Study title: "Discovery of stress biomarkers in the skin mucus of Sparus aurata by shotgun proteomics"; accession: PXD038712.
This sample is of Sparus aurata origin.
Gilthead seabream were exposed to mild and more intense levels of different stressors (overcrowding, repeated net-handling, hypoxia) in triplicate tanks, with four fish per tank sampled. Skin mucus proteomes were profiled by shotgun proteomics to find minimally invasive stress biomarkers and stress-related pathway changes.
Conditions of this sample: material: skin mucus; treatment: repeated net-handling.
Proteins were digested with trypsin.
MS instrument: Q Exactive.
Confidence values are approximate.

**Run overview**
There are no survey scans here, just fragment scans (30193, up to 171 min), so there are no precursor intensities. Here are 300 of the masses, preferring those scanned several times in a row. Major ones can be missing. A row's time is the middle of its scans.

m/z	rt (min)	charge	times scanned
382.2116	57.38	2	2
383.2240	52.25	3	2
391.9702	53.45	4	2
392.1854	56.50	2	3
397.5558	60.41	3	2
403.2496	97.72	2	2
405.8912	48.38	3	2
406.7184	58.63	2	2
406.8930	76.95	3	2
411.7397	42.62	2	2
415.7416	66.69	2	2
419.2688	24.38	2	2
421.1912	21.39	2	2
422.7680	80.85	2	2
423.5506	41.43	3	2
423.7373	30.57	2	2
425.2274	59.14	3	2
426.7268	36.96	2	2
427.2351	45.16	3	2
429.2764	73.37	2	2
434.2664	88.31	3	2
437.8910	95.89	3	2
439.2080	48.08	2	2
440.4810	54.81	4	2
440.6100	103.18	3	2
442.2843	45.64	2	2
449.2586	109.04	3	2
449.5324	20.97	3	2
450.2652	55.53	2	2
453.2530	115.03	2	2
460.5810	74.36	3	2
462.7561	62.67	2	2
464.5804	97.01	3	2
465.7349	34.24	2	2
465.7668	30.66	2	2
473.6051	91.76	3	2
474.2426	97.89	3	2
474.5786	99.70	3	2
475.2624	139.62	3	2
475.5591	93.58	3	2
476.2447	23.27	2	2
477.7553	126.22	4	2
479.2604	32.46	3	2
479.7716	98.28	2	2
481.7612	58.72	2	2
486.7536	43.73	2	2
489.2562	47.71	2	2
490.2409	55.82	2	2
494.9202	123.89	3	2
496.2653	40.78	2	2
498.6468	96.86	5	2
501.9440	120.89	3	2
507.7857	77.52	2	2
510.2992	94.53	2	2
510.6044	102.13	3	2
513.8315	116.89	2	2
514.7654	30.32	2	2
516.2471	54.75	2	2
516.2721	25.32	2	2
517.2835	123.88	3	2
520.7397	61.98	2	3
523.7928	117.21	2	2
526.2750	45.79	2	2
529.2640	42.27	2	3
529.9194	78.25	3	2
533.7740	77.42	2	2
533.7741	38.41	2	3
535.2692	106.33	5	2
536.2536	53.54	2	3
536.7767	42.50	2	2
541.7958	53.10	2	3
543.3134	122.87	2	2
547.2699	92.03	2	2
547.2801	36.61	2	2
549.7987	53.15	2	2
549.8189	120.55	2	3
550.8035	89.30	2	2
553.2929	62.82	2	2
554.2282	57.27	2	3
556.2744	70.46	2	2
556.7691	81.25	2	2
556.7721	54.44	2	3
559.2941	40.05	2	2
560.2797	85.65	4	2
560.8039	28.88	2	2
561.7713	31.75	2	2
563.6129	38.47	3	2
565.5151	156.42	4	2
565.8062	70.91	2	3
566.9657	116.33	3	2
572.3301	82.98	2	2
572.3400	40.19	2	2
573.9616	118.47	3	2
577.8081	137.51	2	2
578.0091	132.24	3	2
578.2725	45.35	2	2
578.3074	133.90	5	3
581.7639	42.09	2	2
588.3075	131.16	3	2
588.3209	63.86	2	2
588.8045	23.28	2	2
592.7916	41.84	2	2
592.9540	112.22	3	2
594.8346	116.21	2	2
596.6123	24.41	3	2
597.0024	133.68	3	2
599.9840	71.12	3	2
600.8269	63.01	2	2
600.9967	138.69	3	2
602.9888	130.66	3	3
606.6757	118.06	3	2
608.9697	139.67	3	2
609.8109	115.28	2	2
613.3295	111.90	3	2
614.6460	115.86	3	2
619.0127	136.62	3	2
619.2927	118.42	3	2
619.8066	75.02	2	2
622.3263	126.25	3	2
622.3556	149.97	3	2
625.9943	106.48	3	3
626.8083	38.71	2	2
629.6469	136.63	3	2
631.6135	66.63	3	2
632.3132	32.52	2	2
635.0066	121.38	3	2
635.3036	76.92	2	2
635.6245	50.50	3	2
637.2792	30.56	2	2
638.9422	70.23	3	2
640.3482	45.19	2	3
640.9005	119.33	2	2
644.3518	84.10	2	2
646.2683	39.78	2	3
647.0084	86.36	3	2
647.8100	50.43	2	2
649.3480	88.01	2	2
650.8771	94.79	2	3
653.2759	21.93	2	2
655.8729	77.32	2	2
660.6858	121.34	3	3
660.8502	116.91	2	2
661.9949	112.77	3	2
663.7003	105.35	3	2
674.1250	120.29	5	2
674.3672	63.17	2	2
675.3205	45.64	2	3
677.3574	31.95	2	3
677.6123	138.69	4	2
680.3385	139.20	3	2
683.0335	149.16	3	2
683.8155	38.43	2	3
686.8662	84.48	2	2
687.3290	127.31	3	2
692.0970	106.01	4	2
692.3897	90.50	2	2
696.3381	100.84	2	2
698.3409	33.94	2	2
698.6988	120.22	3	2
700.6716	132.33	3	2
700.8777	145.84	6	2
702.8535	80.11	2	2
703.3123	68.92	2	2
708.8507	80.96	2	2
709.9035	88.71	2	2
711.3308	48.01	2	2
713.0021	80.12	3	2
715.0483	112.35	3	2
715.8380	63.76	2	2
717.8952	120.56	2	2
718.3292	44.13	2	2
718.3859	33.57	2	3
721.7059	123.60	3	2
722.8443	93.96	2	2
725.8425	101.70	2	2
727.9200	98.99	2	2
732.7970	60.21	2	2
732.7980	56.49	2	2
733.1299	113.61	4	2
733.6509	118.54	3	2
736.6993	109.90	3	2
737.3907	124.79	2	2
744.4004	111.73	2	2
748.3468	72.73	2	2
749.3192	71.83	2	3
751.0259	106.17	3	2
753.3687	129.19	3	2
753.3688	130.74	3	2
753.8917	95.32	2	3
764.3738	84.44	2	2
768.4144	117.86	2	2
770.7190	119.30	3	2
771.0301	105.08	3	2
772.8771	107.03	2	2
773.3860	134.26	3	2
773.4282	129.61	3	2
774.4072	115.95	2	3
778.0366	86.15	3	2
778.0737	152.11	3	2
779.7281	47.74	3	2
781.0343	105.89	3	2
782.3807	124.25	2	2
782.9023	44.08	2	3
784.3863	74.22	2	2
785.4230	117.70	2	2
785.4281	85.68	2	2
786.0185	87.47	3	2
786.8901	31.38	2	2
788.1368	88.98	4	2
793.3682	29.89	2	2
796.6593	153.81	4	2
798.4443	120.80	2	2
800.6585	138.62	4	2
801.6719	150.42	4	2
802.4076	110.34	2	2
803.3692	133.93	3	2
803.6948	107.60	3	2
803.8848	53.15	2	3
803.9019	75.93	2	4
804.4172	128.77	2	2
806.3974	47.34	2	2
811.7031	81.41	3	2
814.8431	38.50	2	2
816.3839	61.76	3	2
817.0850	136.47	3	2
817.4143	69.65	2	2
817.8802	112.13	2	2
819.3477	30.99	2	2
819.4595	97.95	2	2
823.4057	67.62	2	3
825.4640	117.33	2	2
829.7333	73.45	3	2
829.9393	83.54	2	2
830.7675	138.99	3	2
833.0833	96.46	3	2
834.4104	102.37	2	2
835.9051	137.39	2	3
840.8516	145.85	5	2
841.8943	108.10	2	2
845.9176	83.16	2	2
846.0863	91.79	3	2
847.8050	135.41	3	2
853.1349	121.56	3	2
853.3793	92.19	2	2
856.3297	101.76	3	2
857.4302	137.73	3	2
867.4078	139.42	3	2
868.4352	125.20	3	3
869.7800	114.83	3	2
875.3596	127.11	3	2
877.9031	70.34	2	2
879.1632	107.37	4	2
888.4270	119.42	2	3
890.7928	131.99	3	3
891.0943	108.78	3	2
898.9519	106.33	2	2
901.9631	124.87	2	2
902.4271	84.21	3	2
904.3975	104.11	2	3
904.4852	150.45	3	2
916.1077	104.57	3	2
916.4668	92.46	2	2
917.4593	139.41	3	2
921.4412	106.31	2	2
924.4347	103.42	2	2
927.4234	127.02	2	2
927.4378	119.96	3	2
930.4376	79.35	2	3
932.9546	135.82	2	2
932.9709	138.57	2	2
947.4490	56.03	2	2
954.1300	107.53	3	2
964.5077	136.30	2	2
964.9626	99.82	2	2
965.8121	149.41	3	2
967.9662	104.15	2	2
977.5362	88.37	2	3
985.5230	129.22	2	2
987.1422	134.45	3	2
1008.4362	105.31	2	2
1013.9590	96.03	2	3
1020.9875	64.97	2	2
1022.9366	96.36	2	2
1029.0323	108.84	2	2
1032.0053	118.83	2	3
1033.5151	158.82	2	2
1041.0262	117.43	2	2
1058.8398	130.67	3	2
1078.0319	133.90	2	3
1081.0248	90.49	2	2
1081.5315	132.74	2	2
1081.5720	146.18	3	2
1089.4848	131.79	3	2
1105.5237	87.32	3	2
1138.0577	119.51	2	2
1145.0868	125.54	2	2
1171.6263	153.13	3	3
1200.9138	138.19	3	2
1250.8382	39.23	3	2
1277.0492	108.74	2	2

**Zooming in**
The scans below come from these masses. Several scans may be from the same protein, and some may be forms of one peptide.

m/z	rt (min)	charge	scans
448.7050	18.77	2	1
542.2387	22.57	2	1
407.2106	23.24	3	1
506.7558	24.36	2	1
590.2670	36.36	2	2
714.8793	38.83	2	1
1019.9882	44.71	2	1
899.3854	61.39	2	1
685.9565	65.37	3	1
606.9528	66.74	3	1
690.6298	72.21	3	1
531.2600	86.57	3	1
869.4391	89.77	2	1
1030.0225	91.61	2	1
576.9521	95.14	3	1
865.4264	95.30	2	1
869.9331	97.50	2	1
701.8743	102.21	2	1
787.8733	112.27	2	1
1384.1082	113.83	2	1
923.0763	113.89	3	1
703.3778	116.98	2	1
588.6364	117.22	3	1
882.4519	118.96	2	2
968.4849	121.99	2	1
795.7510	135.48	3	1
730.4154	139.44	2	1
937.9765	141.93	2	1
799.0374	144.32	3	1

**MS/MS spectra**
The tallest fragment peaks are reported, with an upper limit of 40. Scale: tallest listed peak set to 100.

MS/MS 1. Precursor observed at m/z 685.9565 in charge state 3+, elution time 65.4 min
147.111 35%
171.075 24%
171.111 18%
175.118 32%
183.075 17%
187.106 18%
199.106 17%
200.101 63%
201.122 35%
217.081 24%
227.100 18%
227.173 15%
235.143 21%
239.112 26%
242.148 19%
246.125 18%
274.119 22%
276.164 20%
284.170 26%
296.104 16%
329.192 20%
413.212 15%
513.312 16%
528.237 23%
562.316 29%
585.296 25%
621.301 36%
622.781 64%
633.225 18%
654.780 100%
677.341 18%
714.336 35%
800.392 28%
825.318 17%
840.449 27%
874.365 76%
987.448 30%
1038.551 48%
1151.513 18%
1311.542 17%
Fragment annotation: y1 +K at 147.111, y2 +H at 284.170, y3 +E at 413.212, y4 +D at 528.237, y6 +SV at 714.336, y7 +C(+57.02) at 874.365, y8 +L at 987.448, b2 +TD at 217.081, b5 +QQC(+57.02) at 633.225
Candidates, best first: {"TDQQC(+57.02)IC(+57.02)YLC(+57.02)SVDEHK": "65%", "TDQQC(+57.02)IC(+57.02)YIC(+57.02)SVDEHK": "30%"}
Mass alone cannot separate the I and L versions.

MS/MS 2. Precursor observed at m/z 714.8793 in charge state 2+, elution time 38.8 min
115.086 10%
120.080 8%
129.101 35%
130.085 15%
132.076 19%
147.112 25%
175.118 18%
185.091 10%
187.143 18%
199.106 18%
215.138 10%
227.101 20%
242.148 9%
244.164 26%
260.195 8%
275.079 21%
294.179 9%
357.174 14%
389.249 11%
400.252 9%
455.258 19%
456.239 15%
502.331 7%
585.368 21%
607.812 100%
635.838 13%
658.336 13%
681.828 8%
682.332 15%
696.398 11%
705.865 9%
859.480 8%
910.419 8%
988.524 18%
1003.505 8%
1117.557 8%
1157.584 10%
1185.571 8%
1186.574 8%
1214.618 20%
Fragment annotation: y1 +K at 147.112, y3 +NK at 389.249, y4 +L at 502.331, y7 +EEV at 859.480, y8 +E at 988.524, y9 +E at 1117.557, y10 +P at 1214.618, y10^2 at 607.812, y11^2 +T at 658.336, b2 +LT at 215.138, y1-H2O at 129.101, y1-NH3 at 130.085, b3-H2O at 294.179, a2 at 187.143, p-H2O^2 at 705.865, int. TP at 199.106, int. PE at 227.101, int. EVLN at 456.239
Candidates, best first: {"LTPEEEEVLNKK": "99%"}

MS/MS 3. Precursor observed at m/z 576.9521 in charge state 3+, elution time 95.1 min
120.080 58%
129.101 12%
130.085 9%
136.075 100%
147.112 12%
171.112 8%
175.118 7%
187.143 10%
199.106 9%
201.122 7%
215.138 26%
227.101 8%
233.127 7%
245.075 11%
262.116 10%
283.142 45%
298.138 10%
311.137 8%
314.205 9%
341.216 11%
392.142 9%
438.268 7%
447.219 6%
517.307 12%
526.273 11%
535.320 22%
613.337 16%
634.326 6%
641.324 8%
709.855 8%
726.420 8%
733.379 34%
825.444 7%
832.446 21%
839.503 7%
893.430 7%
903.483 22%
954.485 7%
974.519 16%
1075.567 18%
Fragment annotation: y1 +K at 147.112, y4 +VRD at 517.307, y6 +SE at 733.379, y7 +V at 832.446, y8 +A at 903.483, y9 +A at 974.519, y10 +T at 1075.567, y13^2 +EDV at 709.855, b2 +YF at 311.137, y1-H2O at 129.101, y1-NH3 at 130.085, a2 at 283.142, int. AV at 171.112, int. VT at 201.122, int. ED at 245.075, int. FED at 392.142, imm(F) at 120.080, imm(Y) at 136.075
Candidates, best first: {"YFEDVTAAVSEVRDK": "99%"}

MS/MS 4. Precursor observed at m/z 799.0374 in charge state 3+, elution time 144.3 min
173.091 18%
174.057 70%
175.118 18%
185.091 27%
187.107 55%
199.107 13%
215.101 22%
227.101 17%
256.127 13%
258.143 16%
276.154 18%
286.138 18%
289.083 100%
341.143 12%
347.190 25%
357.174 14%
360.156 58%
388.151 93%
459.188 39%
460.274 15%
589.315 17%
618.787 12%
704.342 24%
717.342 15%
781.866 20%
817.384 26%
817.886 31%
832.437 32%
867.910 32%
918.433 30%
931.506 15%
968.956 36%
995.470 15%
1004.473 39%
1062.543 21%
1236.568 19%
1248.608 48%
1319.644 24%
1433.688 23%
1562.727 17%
Fragment annotation: y2 +EK at 276.154, y3 +A at 347.190, y4 +L at 460.274, y5 +E at 589.315, y6 +D at 704.342, y7 +K at 832.437, y8 +V at 931.506, y9 +M at 1062.543, y11 +GE at 1248.608, y12 +A at 1319.644, y13 +N at 1433.688, y13^2 at 717.342, y14 +E at 1562.727, y14^2 at 781.866, y15^2 +A at 817.384, y16^2 +T at 867.910, y17^2 +T at 918.433, y18^2 +T at 968.956, y19^2 +A at 1004.473, b1 +(+42.01)-M at 174.057, b2 +D at 289.083, b3 +V at 388.151, b4 +A at 459.188, y2-H2O at 258.143, y19-H2O^2 at 995.470, a3 at 360.156, int. AT at 173.091, int. DV-CO at 187.107, int. DV at 215.101, int. DVA at 286.138, y15^2 M+1 at 817.886
Candidates, best first: {"(+42.01)-MDVATTTAENAGEMVKDELAEK": "99%"}

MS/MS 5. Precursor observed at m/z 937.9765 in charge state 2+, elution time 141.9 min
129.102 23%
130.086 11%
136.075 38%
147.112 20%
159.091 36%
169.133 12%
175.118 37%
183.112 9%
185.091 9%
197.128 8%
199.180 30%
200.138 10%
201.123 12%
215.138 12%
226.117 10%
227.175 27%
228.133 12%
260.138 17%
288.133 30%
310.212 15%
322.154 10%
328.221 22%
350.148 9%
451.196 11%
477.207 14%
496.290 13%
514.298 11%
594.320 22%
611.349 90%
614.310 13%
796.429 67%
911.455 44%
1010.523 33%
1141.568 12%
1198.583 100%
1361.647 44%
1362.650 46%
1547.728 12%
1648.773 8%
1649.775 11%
Fragment annotation: y1 +R at 175.118, y5 at 611.349, y7 +GQ at 796.429, y8 +D at 911.455, y9 +V at 1010.523, y10 +M at 1141.568, y11 +G at 1198.583, y13 +WY at 1547.728, y14 +T at 1648.773, b2 +LL at 227.175, b3 +T at 328.221, b4 +W at 514.298, b12 at 1361.647, y5-NH3 at 594.320, b3-H2O at 310.212, b4-H2O at 496.290, a2 at 199.180, int. LT-H2O at 197.128, int. LT at 215.138, int. QP at 226.117, int. TW-CO at 260.138, int. TW at 288.133, int. WY-CO at 322.154, int. WY at 350.148, int. TWY at 451.196, imm(Y) at 136.075, imm(W) at 159.091, b12 M+1 at 1362.650, y14 M+1 at 1649.775
Candidates, best first: {"LLTWYGMVDGQPPLER": "99%"}

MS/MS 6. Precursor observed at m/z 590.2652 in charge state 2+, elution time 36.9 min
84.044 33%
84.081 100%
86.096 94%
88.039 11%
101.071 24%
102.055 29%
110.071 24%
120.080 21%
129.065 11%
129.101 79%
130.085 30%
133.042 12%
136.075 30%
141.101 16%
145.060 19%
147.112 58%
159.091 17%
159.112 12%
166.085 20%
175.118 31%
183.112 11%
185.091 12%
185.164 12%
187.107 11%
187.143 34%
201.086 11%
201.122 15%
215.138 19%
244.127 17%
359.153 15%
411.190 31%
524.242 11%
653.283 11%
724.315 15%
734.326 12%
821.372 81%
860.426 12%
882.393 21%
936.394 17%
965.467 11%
Fragment annotation: y1 +R at 175.118, y4 +EYG at 524.242, y5 +E at 653.283, y6 +A at 724.315, y7 +P at 821.372, y7^2 at 411.190, y8 +D at 936.394, b2 +SG at 145.060, b3 +V at 244.127, b4 +D at 359.153, imm(E-H2O) at 84.044, imm(D) at 88.039, imm(E) at 102.055, imm(Y) at 136.075
Candidates, best first: {"SGVDPAEEYGR": "99%"}

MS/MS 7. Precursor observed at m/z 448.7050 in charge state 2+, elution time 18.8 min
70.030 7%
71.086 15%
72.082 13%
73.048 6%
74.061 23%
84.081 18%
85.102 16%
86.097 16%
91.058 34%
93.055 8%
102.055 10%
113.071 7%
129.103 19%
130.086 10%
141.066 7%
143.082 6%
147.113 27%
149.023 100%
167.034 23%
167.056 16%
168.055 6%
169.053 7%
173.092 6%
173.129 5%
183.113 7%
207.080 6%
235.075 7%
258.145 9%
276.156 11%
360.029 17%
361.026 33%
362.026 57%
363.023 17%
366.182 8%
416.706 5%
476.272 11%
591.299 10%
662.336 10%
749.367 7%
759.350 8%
Fragment annotation: y1 +K at 147.113, y2 +E at 276.156, y4 +SI at 476.272, y5 +D at 591.299, y6 +A at 662.336, y7 +S at 749.367, b2 +M(+15.99)S at 235.075, y1-H2O at 129.103, y1-NH3 at 130.086, y2-H2O at 258.145, y7-H2O^2 at 366.182, a2 at 207.080, p-CH4SO^2 at 416.706, imm(K-NH3) at 84.081, imm(L/I) at 86.097, imm(E) at 102.055
Candidates, best first: {"M(+15.99)SADSIEK": "99%"}

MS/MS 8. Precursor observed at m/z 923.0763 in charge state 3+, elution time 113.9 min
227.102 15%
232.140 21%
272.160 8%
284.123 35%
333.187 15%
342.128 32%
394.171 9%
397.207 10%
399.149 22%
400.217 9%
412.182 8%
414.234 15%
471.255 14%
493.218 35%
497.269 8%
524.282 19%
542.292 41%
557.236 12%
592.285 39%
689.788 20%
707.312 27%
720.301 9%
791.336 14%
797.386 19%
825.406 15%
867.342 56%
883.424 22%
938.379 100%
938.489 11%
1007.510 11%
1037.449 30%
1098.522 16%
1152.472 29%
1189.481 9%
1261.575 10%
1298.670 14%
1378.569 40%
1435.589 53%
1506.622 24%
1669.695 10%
Fragment annotation: y2 +GR at 232.140, y3 +T at 333.187, y4 +C(+57.02) at 493.218, y5 +V at 592.285, y6 +D at 707.312, y7 +C(+57.02) at 867.342, y8 +A at 938.379, y9 +V at 1037.449, y10 +D at 1152.472, y12 +PE at 1378.569, y12^2 at 689.788, y13 +G at 1435.589, y14 +A at 1506.622, y15 +Y at 1669.695, b3 +TGL at 272.160, b4 +Q at 400.217, b5 +A at 471.255, b6 +A at 542.292, b9 +PAD at 825.406, b10 +L at 938.489, b11 +C(+57.02) at 1098.522, b12 +Y at 1261.575, b6-H2O at 524.282, int. PE at 227.102, int. PAD at 284.123, int. PED at 342.128, int. PADL at 397.207, int. GPED at 399.149, int. PADLC(+57.02) at 557.236, int. PADLC(+57.02)Y at 720.301
Candidates, best first: {"TGLQAAPADLC(+57.02)YAGPEDVAC(+57.02)DVC(+57.02)TGR": "99%"}

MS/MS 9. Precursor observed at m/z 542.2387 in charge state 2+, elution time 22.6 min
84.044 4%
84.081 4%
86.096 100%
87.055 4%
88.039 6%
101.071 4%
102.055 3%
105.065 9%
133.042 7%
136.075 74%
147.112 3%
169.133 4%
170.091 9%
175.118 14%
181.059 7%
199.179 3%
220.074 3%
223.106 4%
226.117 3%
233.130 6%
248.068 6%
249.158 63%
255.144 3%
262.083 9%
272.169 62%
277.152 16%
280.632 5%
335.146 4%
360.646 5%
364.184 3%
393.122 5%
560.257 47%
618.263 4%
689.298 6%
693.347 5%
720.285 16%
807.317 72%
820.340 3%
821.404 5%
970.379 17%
Fragment annotation: y1 +R at 175.118, y2 +C(+57.02) at 335.146, y4 +PQ at 560.257, y4^2 at 280.632, y5 +C(+57.02) at 720.285, y5^2 at 360.646, y6 +S at 807.317, y7 +Y at 970.379, b2 +IY at 277.152, b3 +S at 364.184, a2 at 249.158, int. SC(+57.02)-CO at 220.074, int. PQ at 226.117, int. SC(+57.02) at 248.068, imm(Q-NH3) at 84.044, imm(L/I) at 86.096, imm(Q) at 101.071, imm(C(cam)) at 133.042, imm(Y) at 136.075
Candidates, best first: {"IYSC(+57.02)PQC(+57.02)R": "99%"}

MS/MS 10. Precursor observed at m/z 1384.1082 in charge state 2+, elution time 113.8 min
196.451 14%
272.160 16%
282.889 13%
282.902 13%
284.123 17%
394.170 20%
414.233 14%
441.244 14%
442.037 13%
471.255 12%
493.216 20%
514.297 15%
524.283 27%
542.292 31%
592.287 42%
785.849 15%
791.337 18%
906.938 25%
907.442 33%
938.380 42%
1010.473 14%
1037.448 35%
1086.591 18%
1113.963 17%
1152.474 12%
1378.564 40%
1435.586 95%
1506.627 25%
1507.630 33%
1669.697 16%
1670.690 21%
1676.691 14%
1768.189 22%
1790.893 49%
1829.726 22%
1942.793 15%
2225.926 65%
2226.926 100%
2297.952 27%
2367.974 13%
Same neutral mass as scan 8, in a different charge state and at about the same time. The peaks in common include scan 8's y5, y8, y9, y10, y12, y13, y14 and y15.
Fragment annotation: y4 at 493.216, y5 +V at 592.287, y8 +AC(+57.02)D at 938.380, y9 +V at 1037.448, y10 +D at 1152.474, y12 +PE at 1378.564, y13 +G at 1435.586, y14 +A at 1506.627, y15 +Y at 1669.697, y16 +C(+57.02) at 1829.726, y17 +L at 1942.793, y20 +PAD at 2225.926, y22 +AA at 2367.974, b3 +TGL at 272.160, b5 +QA at 471.255, b6 +A at 542.292, b6-H2O at 524.283, a6 at 514.297, int. PAD at 284.123, y14 M+1 at 1507.630, y15 M+1 at 1670.690, y20 M+1 at 2226.926
Candidates, best first: {"TGLQAAPADLC(+57.02)YAGPEDVAC(+57.02)DVC(+57.02)TGR": "99%"}

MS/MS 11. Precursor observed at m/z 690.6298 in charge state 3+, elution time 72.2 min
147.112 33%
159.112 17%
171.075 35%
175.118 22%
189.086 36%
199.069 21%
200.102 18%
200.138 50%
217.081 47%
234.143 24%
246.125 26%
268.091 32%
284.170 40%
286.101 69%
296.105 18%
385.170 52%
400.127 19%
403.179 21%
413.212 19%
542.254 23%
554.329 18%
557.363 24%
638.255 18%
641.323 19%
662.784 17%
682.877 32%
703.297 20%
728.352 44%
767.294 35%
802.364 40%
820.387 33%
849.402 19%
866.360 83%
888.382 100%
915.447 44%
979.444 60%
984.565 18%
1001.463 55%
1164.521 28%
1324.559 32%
Fragment annotation: y1 +K at 147.112, y2 +H at 284.170, y3 +E at 413.212, y4 +E at 542.254, y5 +V at 641.323, y6 +S at 728.352, y7 +C(+57.02) at 888.382, y8 +L at 1001.463, y9 +Y at 1164.521, y10 +C(+57.02) at 1324.559, y10^2 at 662.784, b2 +TD at 217.081, b2-H2O at 199.069, a2 at 189.086
Candidates, best first: {"TDQQC(+57.02)IC(+57.02)YLC(+57.02)SVEEHK": "99%"}

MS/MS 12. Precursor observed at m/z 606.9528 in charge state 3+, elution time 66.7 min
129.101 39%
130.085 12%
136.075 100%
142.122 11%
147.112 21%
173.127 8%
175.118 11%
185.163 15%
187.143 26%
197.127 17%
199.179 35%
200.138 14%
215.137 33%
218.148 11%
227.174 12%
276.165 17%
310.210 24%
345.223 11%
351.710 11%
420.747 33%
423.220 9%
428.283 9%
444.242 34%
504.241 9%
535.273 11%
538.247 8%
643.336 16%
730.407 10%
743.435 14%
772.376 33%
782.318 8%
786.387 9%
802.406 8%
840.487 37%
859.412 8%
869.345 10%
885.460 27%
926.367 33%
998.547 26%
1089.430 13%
Fragment annotation: y1 +K at 147.112, y3 +FE at 423.220, y4 +D at 538.247, y6 +DE at 782.318, y7 +S at 869.345, y8 +G at 926.367, y9 +Y at 1089.430, b2 +II at 227.174, b6 at 730.407, y1-H2O at 129.101, y1-NH3 at 130.085, a2 at 199.179, int. KDPY at 504.241, imm(Y) at 136.075
Candidates, best first: {"IIKDPYYGSDEDFEK": "99%"}
Probably co-isolated: LTLLEAQPEAK (2+), giving b2 at 215.137, y2 at 218.148, y4 at 444.242, y6 at 643.336, y7 at 772.376, y8 at 885.460, y9 at 998.547

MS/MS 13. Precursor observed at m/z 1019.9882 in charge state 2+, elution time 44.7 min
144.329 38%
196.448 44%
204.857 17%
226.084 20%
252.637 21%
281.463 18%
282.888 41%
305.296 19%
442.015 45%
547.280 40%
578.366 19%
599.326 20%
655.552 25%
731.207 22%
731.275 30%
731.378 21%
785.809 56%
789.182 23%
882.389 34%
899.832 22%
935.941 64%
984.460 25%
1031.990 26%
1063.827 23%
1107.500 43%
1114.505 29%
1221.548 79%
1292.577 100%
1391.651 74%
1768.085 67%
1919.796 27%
Fragment annotation: y5 at 547.280, y8 +GYD at 882.389, y10 +PQ at 1107.500, y12 +GG at 1221.548, y13 +A at 1292.577, y14 +V at 1391.651
Candidates, best first: {"AETSTRVAGGPQGYDSEGVR with an M+2 precursor": "90%"}

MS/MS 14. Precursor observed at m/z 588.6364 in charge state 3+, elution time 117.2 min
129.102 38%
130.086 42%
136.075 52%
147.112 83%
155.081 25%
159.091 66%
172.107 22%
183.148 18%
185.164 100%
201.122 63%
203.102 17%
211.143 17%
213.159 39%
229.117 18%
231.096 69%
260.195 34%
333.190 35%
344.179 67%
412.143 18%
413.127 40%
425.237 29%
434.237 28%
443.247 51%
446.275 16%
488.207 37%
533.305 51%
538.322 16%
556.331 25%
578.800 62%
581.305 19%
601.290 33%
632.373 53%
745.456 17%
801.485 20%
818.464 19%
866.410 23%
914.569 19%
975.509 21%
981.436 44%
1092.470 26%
Fragment annotation: y1 +K at 147.112, y2 +W at 333.190, y3 +T at 434.237, y4 +F at 581.305, y7 +GNN at 866.410, y8 +D at 981.436, b2 +VI at 213.159, b4 +TE at 443.247, b5 +L at 556.331, y1-H2O at 129.102, y1-NH3 at 130.086, y9-NH3 at 1092.470, b4-H2O at 425.237, b5-H2O at 538.322, a2 at 185.164, int. TE-CO at 203.102, int. TE at 231.096, int. ITE at 344.179, imm(W) at 159.091
Candidates, best first: {"VITELVQDGNNFTWK": "99%"}

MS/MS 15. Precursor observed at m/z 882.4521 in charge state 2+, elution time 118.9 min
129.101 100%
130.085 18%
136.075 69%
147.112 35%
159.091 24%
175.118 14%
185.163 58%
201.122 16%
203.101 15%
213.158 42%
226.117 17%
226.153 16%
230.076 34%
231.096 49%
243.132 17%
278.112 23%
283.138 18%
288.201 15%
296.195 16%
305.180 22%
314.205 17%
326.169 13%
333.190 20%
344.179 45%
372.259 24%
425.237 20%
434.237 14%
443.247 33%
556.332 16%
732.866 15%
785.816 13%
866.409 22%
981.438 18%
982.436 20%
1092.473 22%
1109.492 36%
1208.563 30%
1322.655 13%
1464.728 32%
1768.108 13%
The same neutral mass as scan 14, at another charge, but 2 min later. The peaks in common include scan 14's b2, b4, b5, y1, y2, y3, y7 and y8.
Fragment annotation: y1 +K at 147.112, y2 +W at 333.190, y3 +T at 434.237, y7 at 866.409, y8 +D at 981.438, y9 +Q at 1109.492, y10 +V at 1208.563, b2 +VI at 213.158, b3 +T at 314.205, b4 +E at 443.247, b5 +L at 556.332, y1-H2O at 129.101, y1-NH3 at 130.085, y9-NH3 at 1092.473, b3-H2O at 296.195, b4-H2O at 425.237, a2 at 185.163, int. TE-CO at 203.101, int. TE at 231.096, int. EL at 243.132, int. ITE-H2O at 326.169, int. ITE at 344.179, imm(W) at 159.091, y8 M+1 at 982.436
Candidates, best first: {"VITELVQDGNNFTWK": "99%"}

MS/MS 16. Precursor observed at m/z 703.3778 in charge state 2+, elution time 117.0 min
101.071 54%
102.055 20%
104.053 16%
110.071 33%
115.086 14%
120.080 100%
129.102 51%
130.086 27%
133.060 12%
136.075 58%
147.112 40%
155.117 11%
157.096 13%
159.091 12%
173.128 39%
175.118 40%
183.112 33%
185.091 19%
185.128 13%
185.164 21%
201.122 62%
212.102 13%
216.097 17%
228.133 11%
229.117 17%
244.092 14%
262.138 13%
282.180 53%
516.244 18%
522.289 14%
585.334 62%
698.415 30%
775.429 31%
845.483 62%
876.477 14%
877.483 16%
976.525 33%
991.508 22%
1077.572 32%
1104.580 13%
Fragment annotation: y1 +R at 175.118, y5 at 585.334, y6 +L at 698.415, y7 +F at 845.483, y8 +M at 976.525, y9 +T at 1077.572, b2 +LS at 201.122, b2-H2O at 183.112, a2 at 173.128, int. LA at 185.128, int. SQ at 216.097, int. PLA at 282.180, imm(Q) at 101.071, imm(E) at 102.055, imm(M) at 104.053, imm(F) at 120.080
Candidates, best first: {"LSQTMFLPLAER": "99%"}

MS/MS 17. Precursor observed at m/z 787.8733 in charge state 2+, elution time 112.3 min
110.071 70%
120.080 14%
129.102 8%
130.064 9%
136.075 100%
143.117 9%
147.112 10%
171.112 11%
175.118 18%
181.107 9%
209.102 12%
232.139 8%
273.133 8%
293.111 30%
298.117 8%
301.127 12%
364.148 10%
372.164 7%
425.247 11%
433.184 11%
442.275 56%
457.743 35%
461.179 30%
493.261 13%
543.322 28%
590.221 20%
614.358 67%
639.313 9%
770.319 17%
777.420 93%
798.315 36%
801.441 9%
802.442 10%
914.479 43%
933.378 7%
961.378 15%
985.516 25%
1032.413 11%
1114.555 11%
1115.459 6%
Fragment annotation: y1 +R at 175.118, y2 +G at 232.139, y4 +PL at 442.275, y5 +T at 543.322, y6 +A at 614.358, y7 +Y at 777.420, y8 +H at 914.479, y8^2 at 457.743, y9 +A at 985.516, y9^2 at 493.261, y10 +E at 1114.555, y11^2 +Y at 639.313, b2 +(-17.03)-QW at 298.117, b3 +Y at 461.179, b4 +E at 590.221, b6 +AH at 798.315, b7 +Y at 961.378, b8 +A at 1032.413, y4-NH3 at 425.247, b9-H2O at 1115.459, a3 at 433.184, a6 at 770.319, a7 at 933.378, int. LG-CO at 143.117, int. LG at 171.112, int. AH-CO at 181.107, int. AH at 209.102, int. HY-CO at 273.133, int. YE at 293.111, int. HY at 301.127, int. YEA at 364.148, int. AHY at 372.164, imm(H) at 110.071, imm(Y) at 136.075
Candidates, best first: {"(-17.03)-QWYEAHYATPLGR": "99%"}

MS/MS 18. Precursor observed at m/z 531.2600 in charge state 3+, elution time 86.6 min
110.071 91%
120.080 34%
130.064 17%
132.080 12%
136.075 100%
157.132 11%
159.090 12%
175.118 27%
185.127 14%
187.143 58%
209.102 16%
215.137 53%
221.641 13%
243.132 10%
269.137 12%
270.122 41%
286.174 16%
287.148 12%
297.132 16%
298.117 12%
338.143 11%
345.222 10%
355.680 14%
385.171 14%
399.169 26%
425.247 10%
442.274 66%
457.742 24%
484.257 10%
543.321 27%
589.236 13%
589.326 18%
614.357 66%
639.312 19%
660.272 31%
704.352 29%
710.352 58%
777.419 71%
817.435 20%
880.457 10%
Relative to scan 17, this peptide measures about 17.03 Da heavier. Recurring here: that scan's y1, y4, y5, y6, y7, y8^2 and y11^2.
Fragment annotation: y1 +R at 175.118, y3 +LG at 345.222, y4 +P at 442.274, y4^2 at 221.641, y5 +T at 543.321, y6 +A at 614.357, y7 +Y at 777.419, y8^2 +H at 457.742, y11^2 +YEA at 639.312, y4-NH3 at 425.247, y9-H2O^2 at 484.257, b2-H2O at 297.132, b2-NH3 at 298.117, b4-H2O at 589.236, b5-H2O at 660.272, b6-H2O^2 at 399.169, a2 at 287.148, int. AH at 209.102, int. EAH at 338.143, imm(H) at 110.071, imm(Y) at 136.075, imm(W) at 159.090
Candidates, best first: {"QWYEAHYATPLGR": "99%"}

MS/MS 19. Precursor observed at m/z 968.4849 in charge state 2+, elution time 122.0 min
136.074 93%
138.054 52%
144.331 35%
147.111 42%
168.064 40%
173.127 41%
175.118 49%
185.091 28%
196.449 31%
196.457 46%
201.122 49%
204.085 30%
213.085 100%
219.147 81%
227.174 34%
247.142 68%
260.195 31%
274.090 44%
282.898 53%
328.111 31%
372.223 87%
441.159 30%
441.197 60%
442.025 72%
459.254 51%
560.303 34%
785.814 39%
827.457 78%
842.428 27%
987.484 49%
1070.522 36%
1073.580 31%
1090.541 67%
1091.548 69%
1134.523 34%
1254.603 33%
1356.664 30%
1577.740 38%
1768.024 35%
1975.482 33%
Fragment annotation: y1 +K at 147.111, y4 +PGA at 372.223, y5 +S at 459.254, y6 +T at 560.303, y9 +PGL at 827.457, y10 +C(+57.02) at 987.484, y11 +M(+15.99) at 1134.523, b2 +FV at 247.142, y2-NH3 at 201.122, y11-CH4SO at 1070.522, a2 at 219.147
Candidates, best first: {"FVLSGANIM(+15.99)C(+57.02)PGLTSPGAK": "90%"}

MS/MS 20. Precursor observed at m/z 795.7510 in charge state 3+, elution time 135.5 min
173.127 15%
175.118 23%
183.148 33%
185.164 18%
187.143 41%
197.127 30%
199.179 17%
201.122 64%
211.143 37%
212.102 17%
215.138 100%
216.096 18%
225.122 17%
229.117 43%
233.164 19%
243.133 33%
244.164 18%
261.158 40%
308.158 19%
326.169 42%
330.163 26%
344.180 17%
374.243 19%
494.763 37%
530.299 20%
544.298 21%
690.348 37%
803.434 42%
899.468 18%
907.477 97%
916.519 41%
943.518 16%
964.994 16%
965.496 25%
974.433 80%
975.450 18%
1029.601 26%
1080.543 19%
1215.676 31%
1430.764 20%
Fragment annotation: y6 at 690.348, y7 +L at 803.434, y8 +L at 916.519, y9 +L at 1029.601, y10 +W at 1215.676, y12 +NT at 1430.764, y16^2 at 907.477, y17^2 +D at 964.994, b2 +EI at 243.133, b3 +T at 344.180, b2-H2O at 225.122, b3-H2O at 326.169, a2 at 215.138, int. LS-CO at 173.127, int. LS at 201.122, int. PN at 212.102, int. NT at 216.096, int. LD at 229.117, int. TLD at 330.163, y17^2 M+1 at 965.496
Candidates, best first: {"EITLDPNTANTWLLLSEGNRK": "95%"}

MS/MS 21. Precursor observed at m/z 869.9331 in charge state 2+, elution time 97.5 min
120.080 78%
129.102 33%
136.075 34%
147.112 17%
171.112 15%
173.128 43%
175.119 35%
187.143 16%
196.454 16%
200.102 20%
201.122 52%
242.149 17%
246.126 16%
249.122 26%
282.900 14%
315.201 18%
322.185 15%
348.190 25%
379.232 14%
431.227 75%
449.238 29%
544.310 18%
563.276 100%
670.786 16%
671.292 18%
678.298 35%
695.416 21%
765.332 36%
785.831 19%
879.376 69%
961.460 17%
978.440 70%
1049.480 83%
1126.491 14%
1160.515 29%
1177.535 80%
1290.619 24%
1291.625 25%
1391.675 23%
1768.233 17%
Fragment annotation: y1 +R at 175.119, y5 at 563.276, y6 +N(+0.98) at 678.298, y7 +S at 765.332, y8 +N at 879.376, y9 +V at 978.440, y10 +A at 1049.480, y11 +Q at 1177.535, y12 +I at 1290.619, y13 +T at 1391.675, b2 +SL at 201.122, b3 +F at 348.190, b4 +T at 449.238, y11-NH3 at 1160.515, b4-H2O at 431.227, b5-H2O at 544.310, a2 at 173.128, int. AV at 171.112, int. QA at 200.102, int. IQ at 242.149, int. FT at 249.122, imm(F) at 120.080, y12 M+1 at 1291.625
Candidates, best first: {"SLFTIQAVNSN(+0.98)GTTER": "99%"}

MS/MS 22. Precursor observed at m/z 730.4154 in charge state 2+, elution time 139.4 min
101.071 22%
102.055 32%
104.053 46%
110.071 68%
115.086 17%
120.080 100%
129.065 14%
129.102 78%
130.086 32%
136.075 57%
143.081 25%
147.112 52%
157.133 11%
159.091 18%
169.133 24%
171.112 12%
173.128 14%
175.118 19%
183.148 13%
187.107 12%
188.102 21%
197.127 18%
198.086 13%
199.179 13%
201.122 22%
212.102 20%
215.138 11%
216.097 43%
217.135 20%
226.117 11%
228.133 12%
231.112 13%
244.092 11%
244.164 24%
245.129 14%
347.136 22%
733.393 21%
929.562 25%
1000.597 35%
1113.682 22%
Fragment annotation: y1 +K at 147.112, y8 at 929.562, y9 +A at 1000.597, y10 +L at 1113.682, b2 +NT at 216.097, b3 +M at 347.136, y1-H2O at 129.102, y1-NH3 at 130.086, b2-H2O at 198.086, a2 at 188.102, imm(E) at 102.055, imm(M) at 104.053
Candidates, best first: {"NTMLAALVEELKK": "90%"}

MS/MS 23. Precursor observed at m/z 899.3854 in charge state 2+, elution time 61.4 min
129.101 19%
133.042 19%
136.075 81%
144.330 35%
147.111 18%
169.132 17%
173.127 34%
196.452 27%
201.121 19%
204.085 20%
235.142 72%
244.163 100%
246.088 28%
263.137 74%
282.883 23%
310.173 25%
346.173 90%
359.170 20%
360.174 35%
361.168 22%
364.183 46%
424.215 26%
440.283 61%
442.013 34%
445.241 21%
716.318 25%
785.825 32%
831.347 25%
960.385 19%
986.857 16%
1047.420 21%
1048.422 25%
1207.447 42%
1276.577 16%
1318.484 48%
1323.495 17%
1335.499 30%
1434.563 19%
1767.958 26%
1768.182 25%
Fragment annotation: y1 +K at 147.111, y2 +Y at 310.173, y3 +N at 424.215, y5 +YE at 716.318, y6 +D at 831.347, y7 +E at 960.385, y8 +S at 1047.420, y9 +C(+57.02) at 1207.447, y10 +Q at 1335.499, y11 +V at 1434.563, b2 +VY at 263.137, b3 +T at 364.183, y1-H2O at 129.101, y10-NH3 at 1318.484, b3-H2O at 346.173, b4-H2O at 445.241, a2 at 235.142, int. TV-CO at 173.127, int. TV at 201.121, imm(C(cam)) at 133.042, imm(Y) at 136.075, y8 M+1 at 1048.422
Candidates, best first: {"VYTVQC(+57.02)SEDYENYK": "99%"}

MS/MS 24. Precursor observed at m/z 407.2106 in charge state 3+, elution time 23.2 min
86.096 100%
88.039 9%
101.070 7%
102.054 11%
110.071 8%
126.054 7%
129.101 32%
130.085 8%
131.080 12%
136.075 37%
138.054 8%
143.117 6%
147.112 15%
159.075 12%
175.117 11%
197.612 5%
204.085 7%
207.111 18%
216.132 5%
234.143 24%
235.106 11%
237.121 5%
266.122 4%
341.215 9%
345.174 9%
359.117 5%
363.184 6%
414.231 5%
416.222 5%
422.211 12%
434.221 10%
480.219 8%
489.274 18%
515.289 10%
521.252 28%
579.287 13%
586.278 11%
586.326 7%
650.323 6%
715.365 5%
Fragment annotation: y1 +K at 147.112, y2 +S at 234.143, y3 +E at 363.184, y4 +A at 434.221, y5 +S at 521.252, b4 at 414.231, b6 +DG at 586.278, y1-H2O at 129.101, y1-NH3 at 130.085, y2-H2O at 216.132, y3-H2O at 345.174, int. SA-CO at 131.080, int. SA at 159.075, int. DADG at 359.117, imm(L/I) at 86.096, imm(D) at 88.039, imm(E) at 102.054
Candidates, best first: {"KVDADGLSAESK": "99%"}

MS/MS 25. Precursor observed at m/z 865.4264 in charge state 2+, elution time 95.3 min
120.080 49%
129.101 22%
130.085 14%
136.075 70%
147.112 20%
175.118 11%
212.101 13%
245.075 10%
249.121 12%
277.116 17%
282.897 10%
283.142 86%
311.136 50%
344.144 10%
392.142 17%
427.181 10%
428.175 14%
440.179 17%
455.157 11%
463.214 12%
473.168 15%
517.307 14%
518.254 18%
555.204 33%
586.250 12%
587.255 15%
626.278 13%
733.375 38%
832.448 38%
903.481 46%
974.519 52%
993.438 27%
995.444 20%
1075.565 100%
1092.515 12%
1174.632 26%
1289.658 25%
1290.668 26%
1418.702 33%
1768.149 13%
Fragment annotation: y1 +K at 147.112, y4 +VRD at 517.307, y6 +SE at 733.375, y7 +V at 832.448, y8 +A at 903.481, y9 +A at 974.519, y10 +T at 1075.565, y11 +V at 1174.632, y12 +D at 1289.658, y13 +E at 1418.702, b2 +YF at 311.136, b3 +E at 440.179, b4 +D at 555.204, y1-H2O at 129.101, y1-NH3 at 130.085, a2 at 283.142, int. ED at 245.075, int. FE-CO at 249.121, int. FE at 277.116, int. EDV at 344.144, int. FED at 392.142, imm(F) at 120.080, imm(Y) at 136.075, y12 M+1 at 1290.668
Candidates, best first: {"YFEDVTAAVSEVRDK with an M+1 precursor": "99%"}

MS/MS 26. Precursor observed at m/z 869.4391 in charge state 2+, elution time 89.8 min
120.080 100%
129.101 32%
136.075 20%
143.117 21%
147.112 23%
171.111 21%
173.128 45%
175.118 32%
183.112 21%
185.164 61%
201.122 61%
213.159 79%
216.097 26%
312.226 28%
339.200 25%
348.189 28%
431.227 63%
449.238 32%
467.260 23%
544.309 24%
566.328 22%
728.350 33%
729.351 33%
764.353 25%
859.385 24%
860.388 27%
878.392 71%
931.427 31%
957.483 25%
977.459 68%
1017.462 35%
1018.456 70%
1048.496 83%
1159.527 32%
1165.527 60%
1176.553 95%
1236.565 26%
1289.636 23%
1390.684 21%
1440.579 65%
Compared with scan 21, this peptide measures about 0.99 Da lighter. Recurring here: scan 21's b2, b3, b4 and y1. Moved by the same mass: scan 21's y7 to 764.353, y8 to 878.392, y9 to 977.459, y10 to 1048.496, y11 to 1176.553.
Fragment annotation: y1 +R at 175.118, y7 at 764.353, y8 +N at 878.392, y9 +V at 977.459, y10 +A at 1048.496, y11 +Q at 1176.553, y12 +I at 1289.636, y13 +T at 1390.684, b2 +SL at 201.122, b3 +F at 348.189, b4 +T at 449.238, y8-H2O at 860.388, y11-NH3 at 1159.527, b2-H2O at 183.112, b4-H2O at 431.227, b5-H2O at 544.309, a2 at 173.128, int. AV-CO at 143.117, int. AV at 171.111, imm(F) at 120.080
Candidates, best first: {"SLFTIQAVNSNGTTER": "99%"}

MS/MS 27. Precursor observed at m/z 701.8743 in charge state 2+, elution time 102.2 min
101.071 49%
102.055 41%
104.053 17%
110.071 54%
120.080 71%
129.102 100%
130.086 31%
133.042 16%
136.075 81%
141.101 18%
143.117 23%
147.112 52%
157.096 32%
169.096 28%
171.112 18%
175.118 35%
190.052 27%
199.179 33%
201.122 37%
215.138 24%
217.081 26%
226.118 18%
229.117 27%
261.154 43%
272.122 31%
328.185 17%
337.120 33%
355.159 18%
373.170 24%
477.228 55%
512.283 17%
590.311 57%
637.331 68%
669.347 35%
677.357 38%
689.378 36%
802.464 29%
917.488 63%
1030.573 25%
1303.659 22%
Fragment annotation: y1 +K at 147.112, y2 +N at 261.154, y4 +SE at 477.228, y5 +L at 590.311, y6 +V at 689.378, y7 +L at 802.464, y8 +D at 917.488, y9 +L at 1030.573, y12 +GDT at 1303.659, b2 +VG at 157.096, b3 +D at 272.122, b4 +T at 373.170, y1-NH3 at 130.086, b4-H2O at 355.159, a2 at 129.102, int. LS at 201.122, int. TL at 215.138, int. DT at 217.081, int. LD at 229.117, int. DLV at 328.185, imm(E) at 102.055
Candidates, best first: {"VGDTLDLVLSENK": "99%"}

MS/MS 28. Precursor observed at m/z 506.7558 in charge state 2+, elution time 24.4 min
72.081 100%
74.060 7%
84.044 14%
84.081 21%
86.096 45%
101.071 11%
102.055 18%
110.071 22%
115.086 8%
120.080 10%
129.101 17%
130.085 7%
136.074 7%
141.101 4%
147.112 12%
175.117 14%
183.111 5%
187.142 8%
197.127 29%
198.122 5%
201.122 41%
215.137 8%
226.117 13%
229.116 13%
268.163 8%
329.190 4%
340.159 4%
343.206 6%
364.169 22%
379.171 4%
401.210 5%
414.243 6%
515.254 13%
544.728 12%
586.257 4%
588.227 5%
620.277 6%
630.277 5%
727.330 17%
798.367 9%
Fragment annotation: y1 +R at 175.117, y3 +PE at 401.210, y4 +N at 515.254, y5 +D at 630.277, y6 +P at 727.330, y6^2 at 364.169, y7 +A at 798.367, b2 +LT at 215.137, b2-H2O at 197.127, b3-H2O at 268.163, a2 at 187.142, imm(T) at 74.060, imm(E-H2O) at 84.044, imm(L/I) at 86.096, imm(E) at 102.055
Candidates, best first: {"LTAPDNPER": "99%"}

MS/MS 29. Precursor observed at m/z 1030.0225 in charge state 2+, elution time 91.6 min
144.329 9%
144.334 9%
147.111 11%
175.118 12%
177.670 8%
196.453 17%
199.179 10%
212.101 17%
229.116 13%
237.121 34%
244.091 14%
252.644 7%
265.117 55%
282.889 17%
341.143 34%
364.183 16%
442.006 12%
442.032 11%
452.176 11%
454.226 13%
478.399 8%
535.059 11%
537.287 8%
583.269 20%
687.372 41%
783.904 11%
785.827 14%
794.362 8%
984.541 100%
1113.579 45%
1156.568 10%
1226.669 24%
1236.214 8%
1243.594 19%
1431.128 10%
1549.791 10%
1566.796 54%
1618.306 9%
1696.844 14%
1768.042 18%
Fragment annotation: y1 +R at 175.118, y6 at 687.372, y9 +PSL at 984.541, y10 +E at 1113.579, y11 +I at 1226.669, y14 +PNE at 1566.796, y14^2 at 783.904, b2 +TY at 265.117, b3 +V at 364.183, a2 at 237.121, int. PN at 212.101, int. VE at 229.116, int. NE at 244.091, int. EPN at 341.143, int. PNEI at 454.226, int. PNEIE at 583.269
Candidates, best first: {"TYVEPNEIEPSLPQSTVR": "90%"}

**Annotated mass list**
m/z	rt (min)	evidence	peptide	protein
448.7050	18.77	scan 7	M(+15.99)SADSIEK	MCTS2
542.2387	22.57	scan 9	IYSC(+57.02)PQC(+57.02)R	a variant or close relative of Tripartite motif-containing protein 16-like (A0A671U8V9)
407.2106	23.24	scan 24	KVDADGLSAESK	THOP1
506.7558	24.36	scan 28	LTAPDNPER	trim35-28
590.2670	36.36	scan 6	SGVDPAEEYGR	THOP1
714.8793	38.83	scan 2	LTPEEEEVLNKK	RPS8
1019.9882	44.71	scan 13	AETSTRVAGGPQGYDSEGVR with an M+2 precursor	MCM6
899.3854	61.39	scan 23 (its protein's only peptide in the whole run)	VYTVQC(+57.02)SEDYENYK	OGFOD3 (rests on one peptide)
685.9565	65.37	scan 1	TDQQC(+57.02)IC(+57.02)YLC(+57.02)SVDEHK (I or L uncertain)	a variant or close relative of Tripartite motif-containing protein 16-like (A0A671U8V9)
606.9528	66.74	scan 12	IIKDPYYGSDEDFEK	ACP1
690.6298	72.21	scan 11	TDQQC(+57.02)IC(+57.02)YLC(+57.02)SVEEHK	a variant or close relative of Tripartite motif-containing protein 16-like (A0A671U8V9)
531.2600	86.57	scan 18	QWYEAHYATPLGR	RPS8
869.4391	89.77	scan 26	SLFTIQAVNSNGTTER	USP11
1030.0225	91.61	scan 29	TYVEPNEIEPSLPQSTVR	plcg2
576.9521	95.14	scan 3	YFEDVTAAVSEVRDK	a variant or close relative of Tripartite motif-containing protein 16-like (A0A671U8V9)
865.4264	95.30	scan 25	YFEDVTAAVSEVRDK with an M+1 precursor	a variant or close relative of Tripartite motif-containing protein 16-like (A0A671U8V9)
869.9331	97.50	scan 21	SLFTIQAVNSN(+0.98)GTTER	USP11
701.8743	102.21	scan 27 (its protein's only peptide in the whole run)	VGDTLDLVLSENK	MTRES1 (rests on one peptide)
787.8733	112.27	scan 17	(-17.03)-QWYEAHYATPLGR	RPS8
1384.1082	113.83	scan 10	TGLQAAPADLC(+57.02)YAGPEDVAC(+57.02)DVC(+57.02)TGR	Tripartite motif-containing protein 16-like (A0A671U8V9)
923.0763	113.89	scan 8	TGLQAAPADLC(+57.02)YAGPEDVAC(+57.02)DVC(+57.02)TGR	Tripartite motif-containing protein 16-like (A0A671U8V9)
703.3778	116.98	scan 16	LSQTMFLPLAER	NAA25
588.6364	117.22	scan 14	VITELVQDGNNFTWK	FABP6
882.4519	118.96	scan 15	VITELVQDGNNFTWK	FABP6
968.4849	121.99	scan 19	FVLSGANIM(+15.99)C(+57.02)PGLTSPGAK	MCTS2
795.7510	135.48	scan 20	EITLDPNTANTWLLLSEGNRK	a variant or close relative of Tripartite motif-containing protein 16-like (A0A671U8V9)
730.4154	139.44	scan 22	NTMLAALVEELKK	a variant or close relative of Tripartite motif-containing protein 16-like (A0A671U8V9)
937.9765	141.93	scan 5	LLTWYGMVDGQPPLER	USP11
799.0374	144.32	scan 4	(+42.01)-MDVATTTAENAGEMVKDELAEK	MCM6

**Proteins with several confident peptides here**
- Scans 1, 3, 8, 9, 10, 11, 20, 22 and 25: 7 peptides of Tripartite motif-containing protein 16-like (LOC115581352, A0A671U8V9) or of its close relatives.
- Scans 2, 17 and 18: 2 peptides of 40S ribosomal protein S8 (RPS8, A0A671WHK1). These scans cover residues 141-153 and 159-170 of its 238 residues.
- Scans 4 and 13: 2 peptides of DNA replication licensing factor MCM6 (MCM6, A0A671TUN1). These scans cover residues 5-26 and 265-284 of its 874 residues.
- Scans 5, 21 and 26: 2 peptides of ubiquitinyl hydrolase 1 (USP11, A0A671YX24). These scans cover residues 101-116 and 749-764 of its 922 residues.
- Scans 6 and 24: 2 peptides of Thimet oligopeptidase (THOP1, A0A671VJU2). These scans cover residues 159-170 and 598-608 of its 719 residues.
- Scans 7 and 19: 2 peptides of Malignant T-cell-amplified sequence (MCTS2, A0A671WDS0). These scans cover residues 104-122 and 150-157 of its 181 residues.